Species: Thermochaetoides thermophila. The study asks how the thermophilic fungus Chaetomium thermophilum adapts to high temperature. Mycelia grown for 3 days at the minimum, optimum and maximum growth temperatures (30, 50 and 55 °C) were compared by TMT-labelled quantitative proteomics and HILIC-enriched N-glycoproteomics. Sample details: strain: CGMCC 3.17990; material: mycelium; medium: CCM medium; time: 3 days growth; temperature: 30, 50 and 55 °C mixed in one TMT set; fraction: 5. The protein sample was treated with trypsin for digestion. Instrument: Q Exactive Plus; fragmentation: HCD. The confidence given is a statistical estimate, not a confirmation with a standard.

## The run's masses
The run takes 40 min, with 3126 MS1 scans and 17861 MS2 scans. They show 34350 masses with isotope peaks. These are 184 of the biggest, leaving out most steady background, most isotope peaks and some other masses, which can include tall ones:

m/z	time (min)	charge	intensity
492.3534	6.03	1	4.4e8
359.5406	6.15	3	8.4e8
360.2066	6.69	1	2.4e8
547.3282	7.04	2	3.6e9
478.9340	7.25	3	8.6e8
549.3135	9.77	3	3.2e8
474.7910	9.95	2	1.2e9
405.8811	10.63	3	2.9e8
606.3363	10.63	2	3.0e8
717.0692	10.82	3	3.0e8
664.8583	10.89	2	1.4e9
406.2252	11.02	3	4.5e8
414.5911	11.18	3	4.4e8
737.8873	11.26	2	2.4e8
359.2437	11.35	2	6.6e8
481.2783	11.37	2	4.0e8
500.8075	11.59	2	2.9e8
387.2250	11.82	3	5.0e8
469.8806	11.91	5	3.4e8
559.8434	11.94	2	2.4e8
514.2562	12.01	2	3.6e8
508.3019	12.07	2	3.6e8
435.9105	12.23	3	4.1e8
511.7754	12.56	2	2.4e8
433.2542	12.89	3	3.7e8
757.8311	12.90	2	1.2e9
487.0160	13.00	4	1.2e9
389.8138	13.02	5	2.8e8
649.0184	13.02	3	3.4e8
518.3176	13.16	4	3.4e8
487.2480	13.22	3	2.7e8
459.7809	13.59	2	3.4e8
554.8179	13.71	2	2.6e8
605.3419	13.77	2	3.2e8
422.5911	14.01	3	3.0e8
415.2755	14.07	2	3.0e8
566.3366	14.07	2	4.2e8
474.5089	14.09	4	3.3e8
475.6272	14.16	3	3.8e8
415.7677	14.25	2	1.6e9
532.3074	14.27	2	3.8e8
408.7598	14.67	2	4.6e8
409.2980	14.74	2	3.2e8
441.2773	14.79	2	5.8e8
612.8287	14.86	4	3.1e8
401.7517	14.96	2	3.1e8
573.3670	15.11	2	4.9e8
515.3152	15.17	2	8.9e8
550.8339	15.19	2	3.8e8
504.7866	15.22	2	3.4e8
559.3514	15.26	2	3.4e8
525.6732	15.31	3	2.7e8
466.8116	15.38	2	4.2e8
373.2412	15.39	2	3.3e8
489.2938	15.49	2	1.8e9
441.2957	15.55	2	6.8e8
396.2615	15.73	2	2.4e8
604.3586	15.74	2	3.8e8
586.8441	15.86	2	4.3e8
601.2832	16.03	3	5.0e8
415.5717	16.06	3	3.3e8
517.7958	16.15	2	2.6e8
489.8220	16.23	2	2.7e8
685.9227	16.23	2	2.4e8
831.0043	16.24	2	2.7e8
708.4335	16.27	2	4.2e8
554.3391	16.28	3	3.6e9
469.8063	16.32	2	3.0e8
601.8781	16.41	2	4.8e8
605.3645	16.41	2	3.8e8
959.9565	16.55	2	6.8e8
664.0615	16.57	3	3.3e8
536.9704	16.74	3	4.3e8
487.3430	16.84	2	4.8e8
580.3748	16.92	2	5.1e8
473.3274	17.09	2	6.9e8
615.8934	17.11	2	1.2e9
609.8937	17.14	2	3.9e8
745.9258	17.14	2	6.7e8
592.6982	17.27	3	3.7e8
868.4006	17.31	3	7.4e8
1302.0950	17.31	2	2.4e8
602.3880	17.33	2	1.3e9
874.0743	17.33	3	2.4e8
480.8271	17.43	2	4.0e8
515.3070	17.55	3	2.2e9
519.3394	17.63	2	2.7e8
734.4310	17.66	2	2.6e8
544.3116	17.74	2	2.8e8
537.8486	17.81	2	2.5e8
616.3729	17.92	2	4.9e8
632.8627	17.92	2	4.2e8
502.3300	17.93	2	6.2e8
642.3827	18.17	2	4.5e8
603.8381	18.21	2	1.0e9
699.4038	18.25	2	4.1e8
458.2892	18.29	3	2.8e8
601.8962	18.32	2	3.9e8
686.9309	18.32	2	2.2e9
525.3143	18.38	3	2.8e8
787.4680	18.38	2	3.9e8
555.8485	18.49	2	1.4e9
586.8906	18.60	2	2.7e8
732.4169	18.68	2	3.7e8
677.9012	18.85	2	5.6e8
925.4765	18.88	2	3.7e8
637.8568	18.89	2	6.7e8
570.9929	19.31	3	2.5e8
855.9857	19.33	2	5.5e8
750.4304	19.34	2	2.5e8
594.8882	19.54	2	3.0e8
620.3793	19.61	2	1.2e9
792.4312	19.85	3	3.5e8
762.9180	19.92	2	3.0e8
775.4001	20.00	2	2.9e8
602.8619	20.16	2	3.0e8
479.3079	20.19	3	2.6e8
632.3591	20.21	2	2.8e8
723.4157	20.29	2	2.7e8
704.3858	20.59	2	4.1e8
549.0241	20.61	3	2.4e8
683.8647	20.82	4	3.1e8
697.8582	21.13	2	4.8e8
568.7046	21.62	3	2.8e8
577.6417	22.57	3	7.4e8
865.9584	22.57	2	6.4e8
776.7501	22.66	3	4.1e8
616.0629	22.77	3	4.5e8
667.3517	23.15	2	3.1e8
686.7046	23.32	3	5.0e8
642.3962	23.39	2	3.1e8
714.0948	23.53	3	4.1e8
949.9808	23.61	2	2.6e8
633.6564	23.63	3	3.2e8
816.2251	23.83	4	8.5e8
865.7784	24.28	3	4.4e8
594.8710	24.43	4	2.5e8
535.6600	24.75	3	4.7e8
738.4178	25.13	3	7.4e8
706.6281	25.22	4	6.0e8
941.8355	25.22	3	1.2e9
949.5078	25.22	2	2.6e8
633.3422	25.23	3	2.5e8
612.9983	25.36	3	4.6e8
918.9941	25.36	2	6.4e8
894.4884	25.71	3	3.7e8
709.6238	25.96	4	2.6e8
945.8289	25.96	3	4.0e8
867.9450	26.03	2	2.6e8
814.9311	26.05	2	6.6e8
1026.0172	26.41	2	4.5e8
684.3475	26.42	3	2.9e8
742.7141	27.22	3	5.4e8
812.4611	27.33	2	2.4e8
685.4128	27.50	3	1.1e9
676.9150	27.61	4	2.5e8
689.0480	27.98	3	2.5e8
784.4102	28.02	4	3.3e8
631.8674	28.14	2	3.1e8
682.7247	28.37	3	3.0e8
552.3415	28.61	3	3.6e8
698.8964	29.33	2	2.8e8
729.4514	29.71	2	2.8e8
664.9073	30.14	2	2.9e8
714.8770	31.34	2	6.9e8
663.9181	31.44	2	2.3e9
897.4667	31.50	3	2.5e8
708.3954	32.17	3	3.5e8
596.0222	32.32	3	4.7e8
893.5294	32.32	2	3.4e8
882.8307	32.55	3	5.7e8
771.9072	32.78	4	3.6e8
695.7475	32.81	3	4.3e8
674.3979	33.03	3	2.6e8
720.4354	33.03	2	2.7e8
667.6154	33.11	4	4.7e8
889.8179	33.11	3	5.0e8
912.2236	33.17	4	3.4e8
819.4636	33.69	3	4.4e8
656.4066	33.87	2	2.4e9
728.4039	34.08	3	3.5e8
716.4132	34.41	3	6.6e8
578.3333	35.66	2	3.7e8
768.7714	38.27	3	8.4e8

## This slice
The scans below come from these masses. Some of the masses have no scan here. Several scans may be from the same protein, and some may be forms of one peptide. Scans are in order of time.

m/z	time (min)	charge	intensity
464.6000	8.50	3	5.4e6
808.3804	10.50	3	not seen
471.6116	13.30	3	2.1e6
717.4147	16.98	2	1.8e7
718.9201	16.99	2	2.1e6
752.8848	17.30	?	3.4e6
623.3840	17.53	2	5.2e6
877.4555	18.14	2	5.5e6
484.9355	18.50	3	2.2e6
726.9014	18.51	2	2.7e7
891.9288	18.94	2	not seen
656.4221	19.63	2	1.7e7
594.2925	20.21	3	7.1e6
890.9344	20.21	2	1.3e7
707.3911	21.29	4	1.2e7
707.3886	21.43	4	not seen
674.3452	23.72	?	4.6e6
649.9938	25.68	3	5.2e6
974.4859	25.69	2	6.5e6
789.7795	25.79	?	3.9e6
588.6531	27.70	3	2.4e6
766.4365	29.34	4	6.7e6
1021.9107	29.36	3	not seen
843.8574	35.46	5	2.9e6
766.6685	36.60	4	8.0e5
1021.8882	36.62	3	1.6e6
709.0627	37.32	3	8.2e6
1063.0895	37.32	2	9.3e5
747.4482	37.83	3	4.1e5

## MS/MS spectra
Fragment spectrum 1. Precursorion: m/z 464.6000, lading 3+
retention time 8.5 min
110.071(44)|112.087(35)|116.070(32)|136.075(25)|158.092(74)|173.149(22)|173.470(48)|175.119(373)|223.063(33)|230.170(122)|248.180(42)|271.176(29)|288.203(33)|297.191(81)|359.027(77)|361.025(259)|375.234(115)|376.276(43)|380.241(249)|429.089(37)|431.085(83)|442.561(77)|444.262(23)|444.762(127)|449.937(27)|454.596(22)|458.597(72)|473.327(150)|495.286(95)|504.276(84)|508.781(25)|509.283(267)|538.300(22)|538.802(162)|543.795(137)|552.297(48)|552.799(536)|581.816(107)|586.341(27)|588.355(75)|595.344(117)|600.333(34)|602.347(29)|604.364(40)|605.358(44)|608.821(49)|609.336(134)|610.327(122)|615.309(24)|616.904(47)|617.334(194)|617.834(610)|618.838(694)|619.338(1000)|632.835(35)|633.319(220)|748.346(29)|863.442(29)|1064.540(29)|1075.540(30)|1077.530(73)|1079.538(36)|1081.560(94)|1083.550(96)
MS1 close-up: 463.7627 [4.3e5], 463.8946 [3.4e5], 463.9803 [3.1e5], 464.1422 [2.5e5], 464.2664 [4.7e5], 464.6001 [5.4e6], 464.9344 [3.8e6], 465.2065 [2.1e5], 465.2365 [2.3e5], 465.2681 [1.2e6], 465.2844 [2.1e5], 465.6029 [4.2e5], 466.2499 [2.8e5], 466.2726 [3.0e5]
Interpreted peaks:
y1 175.119
y2 288.203
y3 375.234
y4 504.276
y5 633.319
y6 748.346
b3^2 380.241
b4^2 444.762
b5^2 509.283
b6^2 552.799
b7^2 609.336
y1-NH3 158.092
y2-NH3 271.176
y5-H2O 615.309
b6-H2O^2 543.795
b7-H2O^2 600.333
precursor-H2O^3 458.597
immonium R-NH3 112.087
cleaved tag 230.170
Match: [+229.1629]-GK[+229.1629]DEESIR
Est. probability: 0.99

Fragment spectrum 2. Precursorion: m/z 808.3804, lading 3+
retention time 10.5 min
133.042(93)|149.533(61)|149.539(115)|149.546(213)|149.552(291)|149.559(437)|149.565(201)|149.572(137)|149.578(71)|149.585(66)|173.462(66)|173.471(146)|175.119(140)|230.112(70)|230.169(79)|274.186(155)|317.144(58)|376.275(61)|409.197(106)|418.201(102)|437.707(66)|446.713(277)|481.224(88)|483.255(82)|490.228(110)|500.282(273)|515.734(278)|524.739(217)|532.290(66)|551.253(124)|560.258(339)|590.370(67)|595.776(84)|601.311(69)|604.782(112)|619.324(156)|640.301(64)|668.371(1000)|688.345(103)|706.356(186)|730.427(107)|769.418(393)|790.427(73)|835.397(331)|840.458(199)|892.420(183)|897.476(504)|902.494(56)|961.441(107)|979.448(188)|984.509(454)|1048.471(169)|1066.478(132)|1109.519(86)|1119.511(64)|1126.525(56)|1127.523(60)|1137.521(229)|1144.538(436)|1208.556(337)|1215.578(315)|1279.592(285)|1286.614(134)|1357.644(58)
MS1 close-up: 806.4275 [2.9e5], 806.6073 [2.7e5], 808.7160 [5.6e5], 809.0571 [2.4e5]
Interpreted peaks:
y1 175.119
y2 274.186
y4 500.282
y6 668.371
y7 769.418
y8 840.458
y9 897.476
y10 984.509
y11 1144.538
y12 1215.578
y13 1286.614
y14 1357.644
b4 532.290
b5 619.324
b6 706.356
b7 835.397
b8 892.420
b9 979.448
b10 1066.478
b11 1137.521
b12 1208.556
b13 1279.592
y4-NH3 483.255
y11-H2O 1126.525
b5-H2O 601.311
b6-H2O 688.345
b9-H2O 961.441
b10-H2O 1048.471
b11-H2O 1119.511
a11 1109.519
internal SAA 230.112
internal SSAA 317.144
immonium C(cam) 133.042
cleaved tag 230.169
y11-H2O M+1 1127.523
Match: [+229.1629]-GTGSSSEGSSAAAC[+57.0215]SGATPAPEVR
Est. probability: 0.99

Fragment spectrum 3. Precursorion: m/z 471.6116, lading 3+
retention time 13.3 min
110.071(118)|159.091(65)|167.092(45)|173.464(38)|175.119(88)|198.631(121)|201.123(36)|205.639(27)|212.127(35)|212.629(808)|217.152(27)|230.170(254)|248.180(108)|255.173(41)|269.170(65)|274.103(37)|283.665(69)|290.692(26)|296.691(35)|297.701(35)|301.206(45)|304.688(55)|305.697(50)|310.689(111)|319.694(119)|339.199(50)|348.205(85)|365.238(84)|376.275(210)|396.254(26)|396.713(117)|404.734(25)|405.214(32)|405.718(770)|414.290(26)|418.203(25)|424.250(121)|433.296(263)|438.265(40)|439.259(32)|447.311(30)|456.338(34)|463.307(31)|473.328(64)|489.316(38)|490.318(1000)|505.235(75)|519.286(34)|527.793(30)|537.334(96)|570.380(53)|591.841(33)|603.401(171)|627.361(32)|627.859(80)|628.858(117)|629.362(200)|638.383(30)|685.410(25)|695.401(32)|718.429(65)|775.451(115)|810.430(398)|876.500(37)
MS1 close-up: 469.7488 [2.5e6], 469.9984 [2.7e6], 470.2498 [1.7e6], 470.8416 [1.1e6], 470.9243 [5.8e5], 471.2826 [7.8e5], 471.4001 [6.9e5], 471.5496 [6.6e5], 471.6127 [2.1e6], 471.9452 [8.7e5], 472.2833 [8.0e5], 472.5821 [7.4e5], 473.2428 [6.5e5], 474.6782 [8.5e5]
Interpreted peaks:
y1 376.275
y2 433.296
y2^2 217.152
y3 490.318
y4 603.401
y5 718.429
y6 775.451
y7 876.500
b1 424.250
b1^2 212.629
b2 537.334
b2^2 269.170
b3 638.383
b3^2 319.694
b4 695.401
b4^2 348.205
b5 810.430
b5^2 405.718
b8^2 519.286
b3-H2O^2 310.689
b4-H2O^2 339.199
b5-H2O^2 396.713
a1 396.254
internal TGD 274.103
immonium H 110.071
cleaved tag 230.170
Match: [+229.1629]-H[+57.0215]LTGDLGGK[+229.1629]
Est. probability: 0.90

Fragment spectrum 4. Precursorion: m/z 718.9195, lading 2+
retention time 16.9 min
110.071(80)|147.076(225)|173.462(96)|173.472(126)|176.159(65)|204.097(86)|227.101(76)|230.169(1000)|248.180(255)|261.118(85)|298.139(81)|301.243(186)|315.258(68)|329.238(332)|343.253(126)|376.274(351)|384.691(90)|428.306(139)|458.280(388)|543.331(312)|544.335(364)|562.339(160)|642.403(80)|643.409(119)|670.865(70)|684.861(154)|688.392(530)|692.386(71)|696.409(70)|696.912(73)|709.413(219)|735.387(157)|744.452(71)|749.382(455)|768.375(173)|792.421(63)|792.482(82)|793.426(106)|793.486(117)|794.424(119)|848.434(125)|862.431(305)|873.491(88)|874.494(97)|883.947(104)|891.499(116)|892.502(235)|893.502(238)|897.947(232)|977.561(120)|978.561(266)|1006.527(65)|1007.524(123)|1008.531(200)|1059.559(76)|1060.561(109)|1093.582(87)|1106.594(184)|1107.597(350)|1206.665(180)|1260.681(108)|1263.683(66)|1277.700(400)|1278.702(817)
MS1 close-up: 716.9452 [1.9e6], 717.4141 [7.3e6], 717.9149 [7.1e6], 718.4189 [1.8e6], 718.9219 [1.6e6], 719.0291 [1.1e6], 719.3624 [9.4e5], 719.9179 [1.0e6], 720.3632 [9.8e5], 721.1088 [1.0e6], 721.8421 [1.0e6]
Interpreted peaks:
y1 376.274
y3 562.339
y5 792.421
y6 891.499
y7 1006.527
b1 329.238
b2 428.306
b3 543.331
b4 642.403
y3-H2O 544.335
y6-H2O 873.491
a1 301.243
cleaved tag 230.169
b4 M+1 643.409
y5 M+1 793.426
y5 M+2 794.424
y6-H2O M+1 874.494
y6 M+1 892.502
y6 M+2 893.502
y7 M+1 1007.524
y7 M+2 1008.531
Match: [+229.1629]-VVDVTEGEK[+229.1629] picked at isotope +3
Est. probability: 0.99

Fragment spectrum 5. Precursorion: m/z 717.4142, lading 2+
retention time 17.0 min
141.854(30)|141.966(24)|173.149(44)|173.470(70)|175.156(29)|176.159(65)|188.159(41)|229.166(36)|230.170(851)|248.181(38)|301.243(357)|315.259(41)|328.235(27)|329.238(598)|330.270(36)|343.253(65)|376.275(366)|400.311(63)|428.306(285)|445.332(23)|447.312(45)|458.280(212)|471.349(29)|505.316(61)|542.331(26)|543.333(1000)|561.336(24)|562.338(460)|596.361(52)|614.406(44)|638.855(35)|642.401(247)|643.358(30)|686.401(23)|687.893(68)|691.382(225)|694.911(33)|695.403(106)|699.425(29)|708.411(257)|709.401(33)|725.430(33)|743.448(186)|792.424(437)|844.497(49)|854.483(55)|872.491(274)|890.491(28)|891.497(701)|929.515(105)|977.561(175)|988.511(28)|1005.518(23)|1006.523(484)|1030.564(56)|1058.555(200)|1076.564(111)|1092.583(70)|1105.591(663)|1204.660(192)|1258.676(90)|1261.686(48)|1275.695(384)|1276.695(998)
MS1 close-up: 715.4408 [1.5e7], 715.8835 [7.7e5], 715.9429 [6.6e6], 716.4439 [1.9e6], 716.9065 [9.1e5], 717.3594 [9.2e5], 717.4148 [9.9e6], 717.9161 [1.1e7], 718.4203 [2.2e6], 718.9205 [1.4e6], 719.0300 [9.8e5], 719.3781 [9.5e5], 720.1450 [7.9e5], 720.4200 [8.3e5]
Interpreted peaks:
y1 376.275
y2 505.316
y3 562.338
y4 691.382
y5 792.424
y6 891.497
y7 1006.523
y8 1105.591
b1 329.238
b2 428.306
b3 543.333
b4 642.401
b5 743.448
b6 872.491
b7 929.515
b8 1058.555
y7-H2O 988.511
b6-H2O 854.483
a1 301.243
a2 400.311
a4 614.406
a6 844.497
a8 1030.564
precursor-H2O^2 708.411
cleaved tag 230.170
Match: [+229.1629]-VVDVTEGEK[+229.1629]
Est. probability: 0.99

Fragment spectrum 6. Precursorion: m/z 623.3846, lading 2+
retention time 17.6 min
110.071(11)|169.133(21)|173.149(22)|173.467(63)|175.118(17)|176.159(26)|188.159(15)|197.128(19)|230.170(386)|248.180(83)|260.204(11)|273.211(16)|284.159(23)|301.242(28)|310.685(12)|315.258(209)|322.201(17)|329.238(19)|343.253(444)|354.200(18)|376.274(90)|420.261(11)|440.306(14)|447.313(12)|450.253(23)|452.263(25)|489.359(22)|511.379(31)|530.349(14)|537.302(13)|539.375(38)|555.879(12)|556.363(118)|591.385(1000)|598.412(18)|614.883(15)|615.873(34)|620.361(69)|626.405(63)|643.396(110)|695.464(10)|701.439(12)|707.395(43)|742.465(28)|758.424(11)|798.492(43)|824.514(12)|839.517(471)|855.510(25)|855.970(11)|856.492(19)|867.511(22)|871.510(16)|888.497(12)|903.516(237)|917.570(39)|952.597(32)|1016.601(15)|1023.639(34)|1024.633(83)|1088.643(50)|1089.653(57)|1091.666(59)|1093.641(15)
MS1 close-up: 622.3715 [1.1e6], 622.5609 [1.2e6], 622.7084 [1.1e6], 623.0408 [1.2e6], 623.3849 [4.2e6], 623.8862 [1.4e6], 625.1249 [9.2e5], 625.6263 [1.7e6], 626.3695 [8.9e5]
Interpreted peaks:
y1 376.274
y3 620.361
y4 707.395
y4^2 354.200
y6 903.516
y6^2 452.263
b1 343.253
b2 440.306
b3 539.375
b4 626.405
y3-CH4SO 556.363
y4-CH4SO 643.396
y4-CH4SO^2 322.201
y5-CH4SO 742.465
y6-CH4SO 839.517
y6-CH4SO^2 420.261
a1 315.258
a3 511.379
a4 598.412
precursor-CH4SO^2 591.385
internal PVS 284.159
cleaved tag 230.170
Match: [+229.1629]-LPVSPM[+15.9949]K[+229.1629]
Est. probability: 0.95

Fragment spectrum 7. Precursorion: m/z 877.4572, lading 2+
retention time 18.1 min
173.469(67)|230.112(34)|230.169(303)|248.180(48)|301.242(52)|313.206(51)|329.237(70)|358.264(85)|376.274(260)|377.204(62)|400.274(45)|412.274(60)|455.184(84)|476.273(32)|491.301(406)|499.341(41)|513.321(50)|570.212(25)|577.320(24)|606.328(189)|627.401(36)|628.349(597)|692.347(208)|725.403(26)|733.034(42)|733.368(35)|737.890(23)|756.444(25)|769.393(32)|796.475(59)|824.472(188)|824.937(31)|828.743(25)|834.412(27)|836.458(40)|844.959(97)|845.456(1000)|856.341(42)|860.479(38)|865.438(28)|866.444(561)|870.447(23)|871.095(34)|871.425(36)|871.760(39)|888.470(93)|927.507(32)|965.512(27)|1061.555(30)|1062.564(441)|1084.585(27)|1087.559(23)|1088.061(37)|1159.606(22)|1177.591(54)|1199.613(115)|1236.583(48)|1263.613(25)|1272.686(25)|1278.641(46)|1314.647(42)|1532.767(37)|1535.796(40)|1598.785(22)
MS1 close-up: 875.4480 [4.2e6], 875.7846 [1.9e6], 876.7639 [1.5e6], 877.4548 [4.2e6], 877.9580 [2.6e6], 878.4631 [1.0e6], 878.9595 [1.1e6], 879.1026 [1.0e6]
Interpreted peaks:
y1 376.274
y2 491.301
y3 606.328
y4 769.393
y5 866.444
y6 965.512
y7 1062.564
y8 1177.591
y9 1278.641
b1 377.204
b2 476.273
b3 577.320
b4 692.347
b6 888.470
b9 1263.613
y1-H2O 358.264
b2-CH4SO 412.274
b3-CH4SO 513.321
b4-CH4SO 628.349
b5-CH4SO 725.403
b6-CH4SO 824.472
b8-CH4SO 1084.585
b9-CH4SO 1199.613
b10-CH4SO 1314.647
precursor-CH4SO^2 845.456
cleaved tag 230.169
Match: [+229.1629]-M[+15.9949]VTDPVPYN[+0.9840]DK[+229.1629]
Est. probability: 0.99

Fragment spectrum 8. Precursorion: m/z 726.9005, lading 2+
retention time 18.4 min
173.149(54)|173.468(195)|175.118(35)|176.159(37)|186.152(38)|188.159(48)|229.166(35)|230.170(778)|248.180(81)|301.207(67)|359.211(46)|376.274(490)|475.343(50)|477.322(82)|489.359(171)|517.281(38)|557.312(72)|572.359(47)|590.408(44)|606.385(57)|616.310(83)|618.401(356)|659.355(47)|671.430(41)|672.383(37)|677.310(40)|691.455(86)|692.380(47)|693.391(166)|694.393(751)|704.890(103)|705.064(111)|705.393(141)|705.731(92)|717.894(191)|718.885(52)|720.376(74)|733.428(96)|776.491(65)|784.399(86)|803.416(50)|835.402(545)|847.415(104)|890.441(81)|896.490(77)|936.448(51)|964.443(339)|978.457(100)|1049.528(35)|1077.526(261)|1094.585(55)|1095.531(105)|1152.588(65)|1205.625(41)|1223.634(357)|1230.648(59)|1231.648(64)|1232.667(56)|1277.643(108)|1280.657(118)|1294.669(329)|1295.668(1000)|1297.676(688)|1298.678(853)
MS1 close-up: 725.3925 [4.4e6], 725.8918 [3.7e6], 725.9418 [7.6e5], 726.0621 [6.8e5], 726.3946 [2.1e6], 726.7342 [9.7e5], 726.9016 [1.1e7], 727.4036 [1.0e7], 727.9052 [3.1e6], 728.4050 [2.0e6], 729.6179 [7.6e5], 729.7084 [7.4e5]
Interpreted peaks:
y1 376.274
y2 475.343
y3 606.385
y5 776.491
y8 1152.588
b1 301.207
b4 677.310
b6 847.415
b7 978.457
b8 1077.526
a8 1049.528
precursor-H2O^2 717.894
cleaved tag 230.170
Match: [+229.1629]-ASC[+57.0215]EGLMVK[+229.1629]
Est. probability: 0.90

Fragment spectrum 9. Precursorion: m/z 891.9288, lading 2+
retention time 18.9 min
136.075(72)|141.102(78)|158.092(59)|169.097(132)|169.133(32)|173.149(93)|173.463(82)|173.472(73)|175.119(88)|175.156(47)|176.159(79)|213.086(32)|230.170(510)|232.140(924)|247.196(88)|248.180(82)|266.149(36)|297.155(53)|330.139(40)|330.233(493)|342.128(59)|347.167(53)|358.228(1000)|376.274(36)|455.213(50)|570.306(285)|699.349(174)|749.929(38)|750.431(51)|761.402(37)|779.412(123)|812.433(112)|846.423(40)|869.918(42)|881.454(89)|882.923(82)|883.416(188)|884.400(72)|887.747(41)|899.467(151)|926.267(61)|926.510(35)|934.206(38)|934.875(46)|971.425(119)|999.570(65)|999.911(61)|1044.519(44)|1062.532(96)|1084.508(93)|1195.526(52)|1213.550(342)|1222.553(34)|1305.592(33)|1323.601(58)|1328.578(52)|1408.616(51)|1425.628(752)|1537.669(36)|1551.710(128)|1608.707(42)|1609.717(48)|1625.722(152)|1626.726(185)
Interpreted peaks:
y1 175.119
y2 232.140
y3 347.167
y7 884.400
y8 971.425
y9 1084.508
y10 1213.550
y11 1328.578
y12 1425.628
b1 358.228
b3 570.306
b4 699.349
b5 812.433
b6 899.467
b7 1062.532
b8 1222.553
b9 1323.601
b11 1551.710
y1-NH3 158.092
y3-NH3 330.139
b6-H2O 881.454
b7-H2O 1044.519
b9-H2O 1305.592
a1 330.233
precursor-H2O^2 882.923
precursor-NH3^2 883.416
internal PD 213.086
internal PDE 342.128
internal PDEL 455.213
immonium Y 136.075
cleaved tag 230.170
Match: [+229.1629]-QPDELSYC[+57.0215]TIDGR
Est. probability: 0.99

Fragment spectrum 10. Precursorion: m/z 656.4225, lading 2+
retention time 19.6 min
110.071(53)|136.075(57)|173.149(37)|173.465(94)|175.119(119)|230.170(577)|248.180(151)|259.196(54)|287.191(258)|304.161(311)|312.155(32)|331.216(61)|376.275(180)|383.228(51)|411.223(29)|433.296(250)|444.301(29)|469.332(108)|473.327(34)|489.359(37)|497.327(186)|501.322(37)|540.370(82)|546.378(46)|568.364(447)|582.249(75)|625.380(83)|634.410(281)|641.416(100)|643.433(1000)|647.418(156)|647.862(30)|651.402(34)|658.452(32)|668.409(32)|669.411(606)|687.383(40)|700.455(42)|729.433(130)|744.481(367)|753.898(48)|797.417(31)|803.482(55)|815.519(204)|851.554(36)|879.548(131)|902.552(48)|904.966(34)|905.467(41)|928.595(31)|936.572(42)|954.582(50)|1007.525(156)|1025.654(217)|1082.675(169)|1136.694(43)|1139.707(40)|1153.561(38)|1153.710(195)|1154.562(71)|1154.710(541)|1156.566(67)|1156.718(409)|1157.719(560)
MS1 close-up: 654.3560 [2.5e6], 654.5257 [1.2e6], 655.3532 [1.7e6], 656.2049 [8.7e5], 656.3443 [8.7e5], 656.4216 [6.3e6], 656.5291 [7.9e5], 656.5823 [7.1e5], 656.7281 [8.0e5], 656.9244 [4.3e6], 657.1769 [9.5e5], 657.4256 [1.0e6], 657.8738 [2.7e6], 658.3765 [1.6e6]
Interpreted peaks:
y1 376.275
y2 433.296
y3 546.378
y4 643.433
y5 744.481
y6 815.519
y7 928.595
y8 1025.654
b1 287.191
b3 497.327
b4 568.364
b5 669.411
b7 879.548
b8 936.572
b5-H2O 651.402
a1 259.196
a3 469.332
a4 540.370
a5 641.416
a7 851.554
precursor-H2O^2 647.418
internal PLAT 383.228
cleaved tag 230.170
Match: [+229.1629]-GPLATPIGK[+229.1629]
Est. probability: 0.99
Likely co-fragmented peptide: [+229.1629]-TLGLDYDER/2 at m/z 655.84, with y1 175.119, y2 304.161, b2 444.301, b3 501.322, y4 582.249, b5 729.433, b7 1007.525

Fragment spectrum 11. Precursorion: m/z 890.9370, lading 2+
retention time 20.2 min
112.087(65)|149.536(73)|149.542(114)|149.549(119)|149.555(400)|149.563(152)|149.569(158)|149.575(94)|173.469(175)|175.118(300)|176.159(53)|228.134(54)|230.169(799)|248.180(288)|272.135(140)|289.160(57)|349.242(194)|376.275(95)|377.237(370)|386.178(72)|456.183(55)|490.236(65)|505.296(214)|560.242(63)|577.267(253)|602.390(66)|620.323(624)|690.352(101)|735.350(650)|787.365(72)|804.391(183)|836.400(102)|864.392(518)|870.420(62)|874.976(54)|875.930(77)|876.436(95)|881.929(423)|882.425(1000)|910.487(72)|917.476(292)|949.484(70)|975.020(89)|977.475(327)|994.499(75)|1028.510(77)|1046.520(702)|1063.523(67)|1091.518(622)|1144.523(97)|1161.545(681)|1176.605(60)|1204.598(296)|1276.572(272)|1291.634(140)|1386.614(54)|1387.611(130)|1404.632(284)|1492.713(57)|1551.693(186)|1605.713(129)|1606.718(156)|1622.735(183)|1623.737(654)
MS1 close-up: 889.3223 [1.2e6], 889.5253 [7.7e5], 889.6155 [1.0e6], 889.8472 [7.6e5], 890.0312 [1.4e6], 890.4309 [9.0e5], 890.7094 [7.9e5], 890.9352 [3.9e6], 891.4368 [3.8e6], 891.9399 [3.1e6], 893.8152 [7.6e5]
Interpreted peaks:
y1 175.118
y2 289.160
y4 490.236
y5 577.267
y6 690.352
y7 804.391
y8 917.476
y9 1046.520
y10 1161.545
y11 1276.572
y12 1404.632
b1 377.237
b2 505.296
b3 620.323
b4 735.350
b5 864.392
b6 977.475
b7 1091.518
b8 1204.598
b9 1291.634
b11 1492.713
y2-NH3 272.135
y3-NH3 386.178
y5-NH3 560.242
y7-NH3 787.365
y9-H2O 1028.510
y10-NH3 1144.523
y12-H2O 1386.614
y12-NH3 1387.611
a1 349.242
a5 836.400
a6 949.484
a7 1063.523
a8 1176.605
precursor-H2O^2 881.929
precursor-NH3^2 882.425
internal LN 228.134
immonium R-NH3 112.087
cleaved tag 230.169
Match: [+229.1629]-FQDDELNISSNNR
Est. probability: 0.99

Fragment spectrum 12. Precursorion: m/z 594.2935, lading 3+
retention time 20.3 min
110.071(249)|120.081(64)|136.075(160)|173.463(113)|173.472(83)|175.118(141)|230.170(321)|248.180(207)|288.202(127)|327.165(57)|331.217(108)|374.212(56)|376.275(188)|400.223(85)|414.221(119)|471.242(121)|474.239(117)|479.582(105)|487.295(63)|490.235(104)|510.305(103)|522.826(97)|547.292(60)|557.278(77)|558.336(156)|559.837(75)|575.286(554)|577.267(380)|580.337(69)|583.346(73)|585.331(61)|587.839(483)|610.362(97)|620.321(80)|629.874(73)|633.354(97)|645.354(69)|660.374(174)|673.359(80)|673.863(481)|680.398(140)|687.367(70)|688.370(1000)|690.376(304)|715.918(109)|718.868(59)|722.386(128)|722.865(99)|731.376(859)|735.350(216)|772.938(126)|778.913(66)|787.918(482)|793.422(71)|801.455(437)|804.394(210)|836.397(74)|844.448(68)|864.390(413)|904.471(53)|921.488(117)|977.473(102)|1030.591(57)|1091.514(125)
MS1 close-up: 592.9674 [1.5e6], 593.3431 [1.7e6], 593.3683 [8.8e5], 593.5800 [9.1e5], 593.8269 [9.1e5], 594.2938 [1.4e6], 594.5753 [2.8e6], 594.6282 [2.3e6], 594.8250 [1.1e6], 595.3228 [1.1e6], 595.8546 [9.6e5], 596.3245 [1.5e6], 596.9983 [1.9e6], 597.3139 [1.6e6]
Same neutral mass as scan 11, in a different charge state and at about the same time. Shared peaks include scan 11's b4, b5, b6, b7, y1, y4, y5 and y7.
Interpreted peaks:
y1 175.118
y4 490.235
y5 577.267
y7 804.394
b3 620.321
b4 735.350
b5 864.390
b6 977.473
b7 1091.514
a5 836.397
immonium F 120.081
cleaved tag 230.170
Match: [+229.1629]-FQDDELNISSNNR
Est. probability: 0.99

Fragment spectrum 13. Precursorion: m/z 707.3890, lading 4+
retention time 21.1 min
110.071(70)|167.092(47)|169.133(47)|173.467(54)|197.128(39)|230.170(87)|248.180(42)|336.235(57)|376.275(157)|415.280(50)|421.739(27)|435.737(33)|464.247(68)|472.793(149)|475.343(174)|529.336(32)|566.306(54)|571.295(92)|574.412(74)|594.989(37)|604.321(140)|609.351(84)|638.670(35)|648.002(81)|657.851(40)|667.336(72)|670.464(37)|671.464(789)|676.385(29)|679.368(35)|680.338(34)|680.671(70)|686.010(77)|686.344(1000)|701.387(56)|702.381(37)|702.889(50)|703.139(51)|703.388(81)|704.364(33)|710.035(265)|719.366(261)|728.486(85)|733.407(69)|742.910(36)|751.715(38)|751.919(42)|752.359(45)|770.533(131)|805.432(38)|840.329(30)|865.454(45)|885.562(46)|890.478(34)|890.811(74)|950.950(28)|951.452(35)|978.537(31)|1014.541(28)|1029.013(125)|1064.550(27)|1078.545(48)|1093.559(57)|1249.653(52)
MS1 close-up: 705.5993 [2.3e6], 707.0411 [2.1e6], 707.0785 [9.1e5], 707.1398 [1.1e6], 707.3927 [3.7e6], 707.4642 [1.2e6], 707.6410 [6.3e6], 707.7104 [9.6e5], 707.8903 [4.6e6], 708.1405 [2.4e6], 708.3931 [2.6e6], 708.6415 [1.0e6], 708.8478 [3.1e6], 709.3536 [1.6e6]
Interpreted peaks:
y1 376.275
y2 475.343
y3 574.412
y4 671.464
y4^2 336.235
y5 770.533
y6 885.562
y12^2 805.432
b3^2 415.280
b4^2 472.793
b5^2 529.336
b6^2 609.351
b8^2 701.387
b9^2 751.919
b10^3 566.306
b11^3 604.321
b12^3 648.002
b13^2 1029.013
b13^3 686.344
b14^2 1078.545
b14^3 719.366
b15^3 751.715
b9-H2O^2 742.910
precursor-H2O^4 702.889
precursor-NH3^4 703.139
internal VP-CO 169.133
internal VP 197.128
immonium H 110.071
cleaved tag 230.170
precursor-NH3^4 M+1 703.388
Match: [+229.1629]-K[+229.1629]LEDLC[+57.0215]PSTH[+57.0215]NMDVPVVK[+229.1629]
Est. probability: 0.80
Competing matches: [+229.1629]-K[+229.1629]LEDLC[+57.0215]PSTHNM[+57.0215]DVPVVK[+229.1629] (prob. 0.05)
These differ only in where the modification sits.

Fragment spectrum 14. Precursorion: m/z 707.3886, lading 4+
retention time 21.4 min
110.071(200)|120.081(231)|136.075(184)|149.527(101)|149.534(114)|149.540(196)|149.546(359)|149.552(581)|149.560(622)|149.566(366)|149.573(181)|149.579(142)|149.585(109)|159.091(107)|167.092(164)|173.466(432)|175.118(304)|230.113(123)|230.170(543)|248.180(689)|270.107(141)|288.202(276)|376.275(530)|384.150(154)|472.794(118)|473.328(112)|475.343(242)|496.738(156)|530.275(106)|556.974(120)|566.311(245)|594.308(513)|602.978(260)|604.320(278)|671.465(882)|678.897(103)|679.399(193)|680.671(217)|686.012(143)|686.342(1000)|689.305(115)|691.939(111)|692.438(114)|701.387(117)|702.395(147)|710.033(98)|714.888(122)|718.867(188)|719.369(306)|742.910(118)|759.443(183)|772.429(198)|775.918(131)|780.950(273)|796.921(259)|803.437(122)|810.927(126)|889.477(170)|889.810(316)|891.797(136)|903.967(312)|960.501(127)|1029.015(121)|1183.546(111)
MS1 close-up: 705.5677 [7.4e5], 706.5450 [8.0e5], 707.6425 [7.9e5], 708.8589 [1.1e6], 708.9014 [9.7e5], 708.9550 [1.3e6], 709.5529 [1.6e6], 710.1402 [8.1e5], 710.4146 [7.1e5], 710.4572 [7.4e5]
Interpreted peaks:
y1 376.275
y2 475.343
y4 671.465
b4^2 472.794
b8^2 701.387
b10^3 566.311
b11^3 604.320
b13^2 1029.015
b13^3 686.342
b14^3 719.369
y12-NH3^2 796.921
b9-H2O^2 742.910
immonium H 110.071
cleaved tag 230.170
Match: [+229.1629]-K[+229.1629]LEDLC[+57.0215]PSTH[+57.0215]NMDVPVVK[+229.1629]
Est. probability: 0.25
Competing matches: [+229.1629]-K[+229.1629]LEDLC[+57.0215]PSTHNMD[+57.0215]VPVVK[+229.1629] (prob. 0.10)
These differ only in where the modification sits.

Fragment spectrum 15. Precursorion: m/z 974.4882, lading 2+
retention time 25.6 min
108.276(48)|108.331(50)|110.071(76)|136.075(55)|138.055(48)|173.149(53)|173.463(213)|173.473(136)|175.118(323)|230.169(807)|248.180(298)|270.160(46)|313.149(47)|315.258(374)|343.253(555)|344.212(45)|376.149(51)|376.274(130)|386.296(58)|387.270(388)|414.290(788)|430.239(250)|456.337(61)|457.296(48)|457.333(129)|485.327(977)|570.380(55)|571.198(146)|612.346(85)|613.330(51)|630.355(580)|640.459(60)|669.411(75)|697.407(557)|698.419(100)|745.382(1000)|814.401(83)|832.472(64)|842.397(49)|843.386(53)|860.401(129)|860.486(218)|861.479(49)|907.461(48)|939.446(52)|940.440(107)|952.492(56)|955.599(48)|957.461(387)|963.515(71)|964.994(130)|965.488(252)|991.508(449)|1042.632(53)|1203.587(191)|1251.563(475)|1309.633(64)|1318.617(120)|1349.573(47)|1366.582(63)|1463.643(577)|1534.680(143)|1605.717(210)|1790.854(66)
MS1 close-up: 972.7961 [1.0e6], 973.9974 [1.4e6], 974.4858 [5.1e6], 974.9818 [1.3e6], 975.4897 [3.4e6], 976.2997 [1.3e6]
Interpreted peaks:
y1 175.118
y3 387.270
y5 630.355
y6 745.382
y7 860.401
y8 957.461
y10 1251.563
y11 1366.582
y12 1463.643
y13 1534.680
y14 1605.717
b1 343.253
b2 414.290
b3 485.327
b5 697.407
b7 991.508
b9 1203.587
b10 1318.617
y5-H2O 612.346
y5-NH3 613.330
y7-H2O 842.397
y7-NH3 843.386
y8-H2O 939.446
y8-NH3 940.440
y11-NH3 1349.573
a1 315.258
a2 386.296
a3 457.333
a5 669.411
a7 963.515
precursor-H2O^2 965.488
internal PDY 376.149
internal PN[+0.9840]DQD 571.198
immonium Y 136.075
cleaved tag 230.169
Match: [+229.1629]-IAAPDYMPN[+0.9840]DQDVLR
Est. probability: 0.99

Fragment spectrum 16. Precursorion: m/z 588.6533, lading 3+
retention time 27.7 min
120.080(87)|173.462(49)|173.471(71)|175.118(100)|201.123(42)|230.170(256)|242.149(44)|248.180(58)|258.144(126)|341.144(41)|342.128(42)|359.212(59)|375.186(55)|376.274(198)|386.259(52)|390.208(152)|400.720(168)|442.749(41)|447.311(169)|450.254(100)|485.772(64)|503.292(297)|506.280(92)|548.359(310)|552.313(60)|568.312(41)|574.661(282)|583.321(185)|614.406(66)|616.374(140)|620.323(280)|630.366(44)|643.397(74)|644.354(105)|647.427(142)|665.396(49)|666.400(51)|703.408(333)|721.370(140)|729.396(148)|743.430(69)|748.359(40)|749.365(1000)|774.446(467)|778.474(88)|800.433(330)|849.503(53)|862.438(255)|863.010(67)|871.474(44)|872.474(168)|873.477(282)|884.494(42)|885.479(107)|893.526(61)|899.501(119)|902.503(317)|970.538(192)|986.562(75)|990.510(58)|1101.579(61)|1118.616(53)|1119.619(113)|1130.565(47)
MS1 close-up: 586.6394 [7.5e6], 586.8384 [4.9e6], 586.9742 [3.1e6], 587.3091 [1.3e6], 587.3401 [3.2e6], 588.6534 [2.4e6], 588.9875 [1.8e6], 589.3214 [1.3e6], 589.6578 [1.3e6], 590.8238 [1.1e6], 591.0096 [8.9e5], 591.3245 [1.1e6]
Interpreted peaks:
y1 175.118
y3 390.208
y4 503.292
y5 616.374
y6 703.408
y7 774.446
y8 902.503
b1 359.212
b2 506.280
b3 620.323
b4 749.365
b6 990.510
y8-H2O 884.494
y8-NH3 885.479
y8-H2O^2 442.749
b8-H2O 1130.565
a4 721.370
internal SI 201.123
internal LQ 242.149
immonium F 120.080
cleaved tag 230.170
Match: [+229.1629]-EFNELQASILSQR
Est. probability: 0.99

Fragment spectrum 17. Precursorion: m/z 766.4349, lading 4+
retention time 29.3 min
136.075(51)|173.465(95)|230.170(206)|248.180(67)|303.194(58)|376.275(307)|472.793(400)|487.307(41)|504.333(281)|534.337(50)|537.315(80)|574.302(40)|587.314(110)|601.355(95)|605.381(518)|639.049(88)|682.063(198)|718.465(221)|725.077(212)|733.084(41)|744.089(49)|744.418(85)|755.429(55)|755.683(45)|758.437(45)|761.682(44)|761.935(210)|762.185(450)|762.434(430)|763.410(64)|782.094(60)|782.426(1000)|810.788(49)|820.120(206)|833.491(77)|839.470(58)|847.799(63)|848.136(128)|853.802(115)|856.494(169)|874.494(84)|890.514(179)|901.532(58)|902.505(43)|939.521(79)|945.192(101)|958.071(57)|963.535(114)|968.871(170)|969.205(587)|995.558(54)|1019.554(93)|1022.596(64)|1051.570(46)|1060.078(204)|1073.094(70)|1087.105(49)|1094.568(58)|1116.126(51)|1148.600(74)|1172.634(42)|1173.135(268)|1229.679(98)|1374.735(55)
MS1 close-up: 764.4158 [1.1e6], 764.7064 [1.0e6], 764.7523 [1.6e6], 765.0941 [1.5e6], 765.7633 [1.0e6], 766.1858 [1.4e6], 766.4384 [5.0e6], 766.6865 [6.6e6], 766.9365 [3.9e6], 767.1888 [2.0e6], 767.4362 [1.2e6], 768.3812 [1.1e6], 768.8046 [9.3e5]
Interpreted peaks:
y1 376.275
y2 504.333
y3 605.381
y3^2 303.194
y4 718.465
y5 833.491
y6 890.514
y7 1019.554
y8 1148.600
y11^2 874.494
y13^2 995.558
y14^2 1060.078
b4^2 472.793
b5^2 537.315
b9^2 901.532
b9^3 601.355
b10^2 958.071
b10^3 639.049
b11^2 1022.596
b11^3 682.063
b12^2 1087.105
b12^3 725.077
b13^3 744.089
b14^2 1173.135
b14^3 782.426
b15^2 1229.679
b15^3 820.120
b16^3 853.802
y2-NH3 487.307
y14-NH3^2 1051.570
precursor-H2O^4 761.935
precursor-NH3^4 762.185
cleaved tag 230.170
b13^3 M+1 744.418
precursor-NH3^4 M+1 762.434
Match: [+229.1629]-EK[+229.1629]LDELEK[+229.1629]ELEEGDITQK[+229.1629]
Est. probability: 0.99

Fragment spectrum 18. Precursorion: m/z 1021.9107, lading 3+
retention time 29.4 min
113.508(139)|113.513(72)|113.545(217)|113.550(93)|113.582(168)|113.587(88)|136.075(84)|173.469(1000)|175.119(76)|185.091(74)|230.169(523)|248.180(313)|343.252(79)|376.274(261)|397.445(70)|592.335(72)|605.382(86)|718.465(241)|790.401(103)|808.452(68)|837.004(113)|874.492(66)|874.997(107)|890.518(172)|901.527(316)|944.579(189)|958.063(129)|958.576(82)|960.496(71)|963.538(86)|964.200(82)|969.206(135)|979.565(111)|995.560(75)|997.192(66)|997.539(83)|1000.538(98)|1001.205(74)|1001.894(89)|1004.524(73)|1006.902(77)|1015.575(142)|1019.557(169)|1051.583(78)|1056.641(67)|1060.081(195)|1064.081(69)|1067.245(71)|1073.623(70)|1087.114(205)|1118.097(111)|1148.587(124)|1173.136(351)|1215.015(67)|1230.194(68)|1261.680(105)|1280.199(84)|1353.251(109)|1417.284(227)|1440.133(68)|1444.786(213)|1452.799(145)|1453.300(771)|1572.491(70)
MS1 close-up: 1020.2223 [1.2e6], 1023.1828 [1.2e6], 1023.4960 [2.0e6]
Interpreted peaks:
y1 376.274
y3 605.382
y4 718.465
y6 890.518
y7 1019.557
y8 1148.587
y9 1261.680
y11^2 874.492
y13^2 995.560
y14^2 1060.081
b4 944.579
b5 1073.623
b8^2 837.004
b9^2 901.527
b10^2 958.063
b12^2 1087.114
b14^2 1173.136
b16^2 1280.199
precursor-H2O^3 1015.575
cleaved tag 230.169
y11^2 M+1 874.997
Match: [+229.1629]-EK[+229.1629]LDELEK[+229.1629]ELEEGDITQK[+229.1629] picked at isotope +1
Est. probability: 0.99

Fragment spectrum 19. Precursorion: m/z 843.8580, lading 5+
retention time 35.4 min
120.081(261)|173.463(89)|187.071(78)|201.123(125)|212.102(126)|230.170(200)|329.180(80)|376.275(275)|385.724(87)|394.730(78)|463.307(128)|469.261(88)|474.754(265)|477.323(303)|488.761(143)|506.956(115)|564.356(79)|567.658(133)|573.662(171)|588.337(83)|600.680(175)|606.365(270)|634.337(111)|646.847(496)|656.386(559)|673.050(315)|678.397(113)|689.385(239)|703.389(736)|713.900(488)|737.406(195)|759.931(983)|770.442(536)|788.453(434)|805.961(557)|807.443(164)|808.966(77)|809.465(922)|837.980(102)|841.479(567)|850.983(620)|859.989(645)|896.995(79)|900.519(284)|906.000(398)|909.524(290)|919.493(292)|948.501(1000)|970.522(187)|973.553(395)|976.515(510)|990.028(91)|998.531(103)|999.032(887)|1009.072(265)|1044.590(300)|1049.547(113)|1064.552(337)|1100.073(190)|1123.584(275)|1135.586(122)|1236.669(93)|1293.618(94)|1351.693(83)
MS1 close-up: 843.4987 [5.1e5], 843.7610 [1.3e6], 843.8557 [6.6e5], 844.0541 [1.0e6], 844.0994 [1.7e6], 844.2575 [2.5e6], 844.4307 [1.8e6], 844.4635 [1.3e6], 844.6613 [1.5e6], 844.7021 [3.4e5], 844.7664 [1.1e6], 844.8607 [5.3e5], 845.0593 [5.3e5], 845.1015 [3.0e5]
Interpreted peaks:
y1 376.275
y2 463.307
y3 564.356
y4 678.397
y5 807.443
y7^2 656.386
y8^2 713.900
y9^2 770.442
y10^2 805.961
y11^2 841.479
y12^2 906.000
y13^2 970.522
y14^2 999.032
y15^2 1064.552
y16^2 1100.073
y17^2 1135.586
b4 634.337
b8^2 646.847
b9^2 703.389
b10^2 759.931
b11^2 809.465
b12^2 859.989
b13^2 909.524
b14^2 973.553
b15^2 1009.072
b16^2 1044.590
y12-H2O^2 896.995
y14-H2O^2 990.028
b12-H2O^2 850.983
b13-H2O^2 900.519
internal EG 187.071
internal VT 201.123
internal TVQ 329.180
immonium F 120.081
cleaved tag 230.170
Match: [+229.1629]-AAFDEGK[+229.1629]DLLVTVQAAMGEEAAIDFK[+229.1629]ENTSK[+229.1629]
Est. probability: 0.99

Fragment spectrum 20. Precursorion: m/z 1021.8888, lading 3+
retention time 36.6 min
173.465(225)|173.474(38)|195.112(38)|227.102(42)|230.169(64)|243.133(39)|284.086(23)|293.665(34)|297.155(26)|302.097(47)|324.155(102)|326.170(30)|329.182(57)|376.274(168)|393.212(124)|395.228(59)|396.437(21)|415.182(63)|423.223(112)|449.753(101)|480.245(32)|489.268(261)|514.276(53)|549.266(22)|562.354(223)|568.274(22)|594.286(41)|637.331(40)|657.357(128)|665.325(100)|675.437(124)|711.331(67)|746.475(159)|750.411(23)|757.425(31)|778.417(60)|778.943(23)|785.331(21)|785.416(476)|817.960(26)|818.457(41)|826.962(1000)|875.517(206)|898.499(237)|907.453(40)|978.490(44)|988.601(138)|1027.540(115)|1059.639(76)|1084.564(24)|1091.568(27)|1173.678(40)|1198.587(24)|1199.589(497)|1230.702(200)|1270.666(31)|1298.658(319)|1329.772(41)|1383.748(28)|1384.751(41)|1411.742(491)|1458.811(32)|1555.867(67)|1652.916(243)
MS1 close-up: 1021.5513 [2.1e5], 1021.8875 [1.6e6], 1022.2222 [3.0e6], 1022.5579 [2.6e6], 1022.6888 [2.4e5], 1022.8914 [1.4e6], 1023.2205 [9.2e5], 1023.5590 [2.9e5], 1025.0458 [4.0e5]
Interpreted peaks:
y1 376.274
y2 562.354
y3 675.437
y4 746.475
y5 875.517
y6 988.601
y7 1059.639
y8 1173.678
y9 1230.702
y10 1329.772
y11 1458.811
y12 1555.867
y13 1652.916
y13^2 826.962
b2 489.268
b4 657.357
b5 785.416
b6 898.499
b7 1027.540
b8 1084.564
b9 1199.589
b10 1298.658
b11 1411.742
y13-H2O^2 817.960
a5 757.425
a10 1270.666
a11 1383.748
internal PP 195.112
internal PE 227.102
internal IE 243.133
internal EGD-H2O 284.086
internal QPA 297.155
internal EGD 302.097
internal PPE 324.155
internal PEV 326.170
internal IEGD 415.182
internal PPEV 423.223
internal PPEVG 480.245
internal PEVGNA 568.274
internal PPEVGN 594.286
cleaved tag 230.169
y13-H2O^2 M+1 818.457
a11 M+1 1384.751
Match: [+229.1629]-MQPAQIEGDVLPPEVGNAIEALWK[+229.1629]
Est. probability: 0.99

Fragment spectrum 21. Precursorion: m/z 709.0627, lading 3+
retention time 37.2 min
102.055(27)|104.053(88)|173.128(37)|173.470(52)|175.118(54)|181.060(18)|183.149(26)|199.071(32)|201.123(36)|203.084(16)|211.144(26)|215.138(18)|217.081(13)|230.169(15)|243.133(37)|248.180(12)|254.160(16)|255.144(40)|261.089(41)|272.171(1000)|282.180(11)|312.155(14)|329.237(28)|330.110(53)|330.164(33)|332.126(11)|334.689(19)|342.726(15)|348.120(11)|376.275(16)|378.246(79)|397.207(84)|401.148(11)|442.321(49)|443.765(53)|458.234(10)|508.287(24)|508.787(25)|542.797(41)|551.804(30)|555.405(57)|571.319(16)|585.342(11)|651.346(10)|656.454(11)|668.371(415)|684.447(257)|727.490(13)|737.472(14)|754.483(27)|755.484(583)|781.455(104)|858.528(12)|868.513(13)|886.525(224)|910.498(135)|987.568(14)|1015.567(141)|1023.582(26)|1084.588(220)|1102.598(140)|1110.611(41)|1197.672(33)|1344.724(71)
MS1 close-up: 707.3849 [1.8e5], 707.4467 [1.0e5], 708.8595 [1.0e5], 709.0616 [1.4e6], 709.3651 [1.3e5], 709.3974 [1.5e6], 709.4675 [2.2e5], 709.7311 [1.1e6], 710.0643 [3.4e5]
Interpreted peaks:
y1 175.118
y2 272.171
y4 458.234
y5 571.319
y6 668.371
y6^2 334.689
y7 781.455
y8 910.498
y9 1023.582
y10 1110.611
b1 329.237
b2 442.321
b3 555.405
b4 684.447
b5 755.484
b6 886.525
b7 1015.567
b8 1102.598
b10 1344.724
y2-H2O 254.160
y2-NH3 255.144
y6-NH3 651.346
b5-H2O 737.472
b6-H2O 868.513
b8-H2O 1084.588
b9-H2O 1197.672
a4 656.454
a5 727.490
a6 858.528
a7 987.568
internal SL-CO 173.128
internal IP-CO 183.149
internal ES-H2O 199.071
internal SL 201.123
internal AM 203.084
internal IP 211.144
internal LE-CO 215.138
internal ES 217.081
internal LE 243.133
internal ME 261.089
internal PLA 282.180
internal ESL-H2O 312.155
internal MES-H2O 330.110
internal ESL 330.164
internal EAM 332.126
internal MES 348.120
internal PLAD 397.207
immonium E 102.055
immonium M 104.053
cleaved tag 230.169
Match: [+229.1629]-VILEAMESLEIPLADPR
Est. probability: 0.99

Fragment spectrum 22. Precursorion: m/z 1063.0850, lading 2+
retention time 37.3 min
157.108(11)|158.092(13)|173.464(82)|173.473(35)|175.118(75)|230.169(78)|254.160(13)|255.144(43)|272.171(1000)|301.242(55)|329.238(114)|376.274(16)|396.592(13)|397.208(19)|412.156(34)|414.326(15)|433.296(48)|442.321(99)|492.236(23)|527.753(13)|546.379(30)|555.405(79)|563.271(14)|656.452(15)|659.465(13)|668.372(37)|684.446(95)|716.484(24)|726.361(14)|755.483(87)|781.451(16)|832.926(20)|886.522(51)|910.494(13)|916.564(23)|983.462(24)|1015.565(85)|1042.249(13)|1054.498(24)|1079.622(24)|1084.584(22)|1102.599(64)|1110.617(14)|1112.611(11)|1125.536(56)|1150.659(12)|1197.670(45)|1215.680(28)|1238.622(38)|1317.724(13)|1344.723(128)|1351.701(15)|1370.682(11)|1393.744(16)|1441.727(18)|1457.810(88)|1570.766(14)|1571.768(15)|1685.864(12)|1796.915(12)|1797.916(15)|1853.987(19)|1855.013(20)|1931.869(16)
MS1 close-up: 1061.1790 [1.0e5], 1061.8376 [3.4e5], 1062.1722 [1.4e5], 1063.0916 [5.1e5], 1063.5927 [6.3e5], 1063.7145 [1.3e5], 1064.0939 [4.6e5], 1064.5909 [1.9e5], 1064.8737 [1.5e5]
Same neutral mass as scan 21, at another charge and at about the same time. The peaks in common include that scan's b8, b10, y1, y2, y6, y7, y8 and y10.
Interpreted peaks:
y1 175.118
y2 272.171
y6 668.372
y7 781.451
y8 910.494
y10 1110.617
y12 1370.682
y13 1441.727
y14 1570.766
b1 329.238
b2 442.321
b3 555.405
b4 684.446
b5 755.483
b6 886.522
b7 1015.565
b8 1102.599
b9 1215.680
b10 1344.723
b11 1457.810
y1-H2O 157.108
y1-NH3 158.092
y2-H2O 254.160
y2-NH3 255.144
b8-H2O 1084.584
b9-H2O 1197.670
a1 301.242
a2 414.326
a4 656.452
internal PLAD 397.208
cleaved tag 230.169
y14 M+1 1571.768
Match: [+229.1629]-VILEAMESLEIPLADPR
Est. probability: 0.99

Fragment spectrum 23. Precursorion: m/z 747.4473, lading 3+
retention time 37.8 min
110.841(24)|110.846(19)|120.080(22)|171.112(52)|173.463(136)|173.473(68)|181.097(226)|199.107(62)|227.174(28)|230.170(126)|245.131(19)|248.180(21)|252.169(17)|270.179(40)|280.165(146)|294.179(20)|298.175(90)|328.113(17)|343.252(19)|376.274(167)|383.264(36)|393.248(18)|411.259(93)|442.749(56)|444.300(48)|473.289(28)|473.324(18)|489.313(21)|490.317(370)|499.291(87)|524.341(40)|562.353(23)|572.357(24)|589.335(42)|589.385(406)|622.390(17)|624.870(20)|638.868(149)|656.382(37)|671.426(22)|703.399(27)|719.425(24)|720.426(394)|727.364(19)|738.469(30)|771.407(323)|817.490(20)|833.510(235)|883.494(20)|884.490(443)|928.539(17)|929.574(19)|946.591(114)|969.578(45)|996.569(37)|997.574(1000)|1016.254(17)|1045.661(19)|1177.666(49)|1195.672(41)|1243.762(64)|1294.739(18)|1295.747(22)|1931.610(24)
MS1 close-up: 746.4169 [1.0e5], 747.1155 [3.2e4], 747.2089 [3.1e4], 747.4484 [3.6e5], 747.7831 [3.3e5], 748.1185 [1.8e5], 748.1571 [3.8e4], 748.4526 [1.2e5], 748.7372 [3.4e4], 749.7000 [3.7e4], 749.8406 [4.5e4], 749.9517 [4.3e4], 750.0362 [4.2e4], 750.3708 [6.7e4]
Interpreted peaks:
y1 376.274
y2 490.317
y3 589.385
y4 720.426
y5 833.510
y6 946.591
y7 1045.661
y9 1243.762
y9^2 622.390
b1 343.252
b2 444.300
b4 656.382
b5 771.407
b6 884.490
b7 997.574
b9 1195.672
b10 1294.739
y2-NH3 473.289
y3-NH3 572.357
y4-NH3 703.399
y6-NH3 929.574
b9-H2O 1177.666
a7 969.578
internal TP-CO 171.112
internal TP-H2O 181.097
internal TP 199.107
internal LL 227.174
internal LM 245.131
internal PTV-H2O 280.165
internal PTV 298.175
internal PDD 328.113
internal LPTV 411.259
internal PTVLL 524.341
cleaved tag 230.170
b10 M+1 1295.747
Match: [+229.1629]-LTPDDLLPTVLLMVNK[+229.1629]
Est. probability: 0.99

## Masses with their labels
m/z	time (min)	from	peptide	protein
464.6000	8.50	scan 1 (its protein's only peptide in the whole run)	[+229.1629]-GK[+229.1629]DEESIR	Uncharacterized protein (G0SBV9) (rests on one peptide)
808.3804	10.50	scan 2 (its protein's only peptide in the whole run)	[+229.1629]-GTGSSSEGSSAAAC[+57.0215]SGATPAPEVR	Zinc finger domain-containing protein (G0SGW1) (rests on one peptide)
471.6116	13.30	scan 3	[+229.1629]-H[+57.0215]LTGDLGGK[+229.1629]	Isocitrate dehydrogenase [NAD] subunit 2, mitochondrial (G0S5U4)
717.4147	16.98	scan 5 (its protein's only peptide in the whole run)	[+229.1629]-VVDVTEGEK[+229.1629]	Phospholipase/carboxylesterase/thioesterase domain-containing protein (G0SGK4) (rests on one peptide)
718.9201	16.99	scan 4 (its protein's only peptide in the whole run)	[+229.1629]-VVDVTEGEK[+229.1629] picked at isotope +3	Phospholipase/carboxylesterase/thioesterase domain-containing protein (G0SGK4) (rests on one peptide)
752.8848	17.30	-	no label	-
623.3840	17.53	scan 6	[+229.1629]-LPVSPM[+15.9949]K[+229.1629]	Uncharacterized protein (G0S4I2)
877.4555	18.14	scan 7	[+229.1629]-M[+15.9949]VTDPVPYN[+0.9840]DK[+229.1629]	Isocitrate dehydrogenase [NAD] subunit 2, mitochondrial (G0S5U4)
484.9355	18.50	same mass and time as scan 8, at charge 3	[+229.1629]-ASC[+57.0215]EGLMVK[+229.1629]	DNA ligase (G0SHF4)
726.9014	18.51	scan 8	[+229.1629]-ASC[+57.0215]EGLMVK[+229.1629]	DNA ligase (G0SHF4)
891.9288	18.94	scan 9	[+229.1629]-QPDELSYC[+57.0215]TIDGR	DMAP1-binding domain-containing protein (G0S415)
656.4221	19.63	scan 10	[+229.1629]-GPLATPIGK[+229.1629]	Isocitrate dehydrogenase [NAD] subunit 2, mitochondrial (G0S5U4)
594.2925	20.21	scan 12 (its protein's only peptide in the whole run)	[+229.1629]-FQDDELNISSNNR	Putative transporter protein (G0RXW6) (rests on one peptide)
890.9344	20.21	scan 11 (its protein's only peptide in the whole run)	[+229.1629]-FQDDELNISSNNR	Putative transporter protein (G0RXW6) (rests on one peptide)
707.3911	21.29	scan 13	[+229.1629]-K[+229.1629]LEDLC[+57.0215]PSTH[+57.0215]NMDVPVVK[+229.1629] (site uncertain)	Eukaryotic translation initiation factor 5A (G0S8G5)
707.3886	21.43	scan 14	[+229.1629]-K[+229.1629]LEDLC[+57.0215]PSTH[+57.0215]NMDVPVVK[+229.1629] (only a guess)	Eukaryotic translation initiation factor 5A (G0S8G5), if the peptide is right
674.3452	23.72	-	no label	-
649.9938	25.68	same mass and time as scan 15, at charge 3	[+229.1629]-IAAPDYMPN[+0.9840]DQDVLR	Uncharacterized protein (G0S4I2)
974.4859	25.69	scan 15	[+229.1629]-IAAPDYMPN[+0.9840]DQDVLR	Uncharacterized protein (G0S4I2)
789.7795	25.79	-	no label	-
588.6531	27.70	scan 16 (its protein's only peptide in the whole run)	[+229.1629]-EFNELQASILSQR	Zn(2)-C6 fungal-type domain-containing protein (G0SCX9) (rests on one peptide)
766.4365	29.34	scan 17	[+229.1629]-EK[+229.1629]LDELEK[+229.1629]ELEEGDITQK[+229.1629]	DMAP1-binding domain-containing protein (G0S415)
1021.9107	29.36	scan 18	[+229.1629]-EK[+229.1629]LDELEK[+229.1629]ELEEGDITQK[+229.1629] picked at isotope +1	DMAP1-binding domain-containing protein (G0S415)
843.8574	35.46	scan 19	[+229.1629]-AAFDEGK[+229.1629]DLLVTVQAAMGEEAAIDFK[+229.1629]ENTSK[+229.1629]	Eukaryotic translation initiation factor 5A (G0S8G5)
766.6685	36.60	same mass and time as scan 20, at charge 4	[+229.1629]-MQPAQIEGDVLPPEVGNAIEALWK[+229.1629]	Uncharacterized protein (G0S4I2)
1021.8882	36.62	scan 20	[+229.1629]-MQPAQIEGDVLPPEVGNAIEALWK[+229.1629]	Uncharacterized protein (G0S4I2)
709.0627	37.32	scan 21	[+229.1629]-VILEAMESLEIPLADPR	Uncharacterized protein (G0S4I2)
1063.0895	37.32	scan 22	[+229.1629]-VILEAMESLEIPLADPR	Uncharacterized protein (G0S4I2)
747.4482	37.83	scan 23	[+229.1629]-LTPDDLLPTVLLMVNK[+229.1629]	DNA ligase (G0SHF4)

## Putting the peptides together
- Scans 3, 7 and 10: 3 peptides of Isocitrate dehydrogenase [NAD] subunit 2, mitochondrial (CTHT_0033640, G0S5U4, Chaetomium thermophilum). These scans cover residues 116-124, 258-268 and 360-368 of its 382 residues.
- Scans 6, 15, 20, 21 and 22: 4 peptides of Uncharacterized protein (CTHT_0022920, G0S4I2, Chaetomium thermophilum). These scans cover residues 83-99, 109-132, 162-176 and 278-284 of its 353 residues.
- Scans 8 and 23: 2 peptides of DNA ligase (CTHT_0069830, G0SHF4, Chaetomium thermophilum). These scans cover residues 240-255 and 657-665 of its 863 residues.
- Scans 9, 17 and 18: 2 peptides of DMAP1-binding domain-containing protein (CTHT_0022200, G0S415, Chaetomium thermophilum). These scans cover residues 10-27 and 1051-1063 of its 1799 residues.
- Scans 13 and 19: 2 peptides of Eukaryotic translation initiation factor 5A (CTHT_0029800, G0S8G5, Chaetomium thermophilum). These scans cover residues 72-89 and 130-160 of its 160 residues. Scan 14 may belong here too.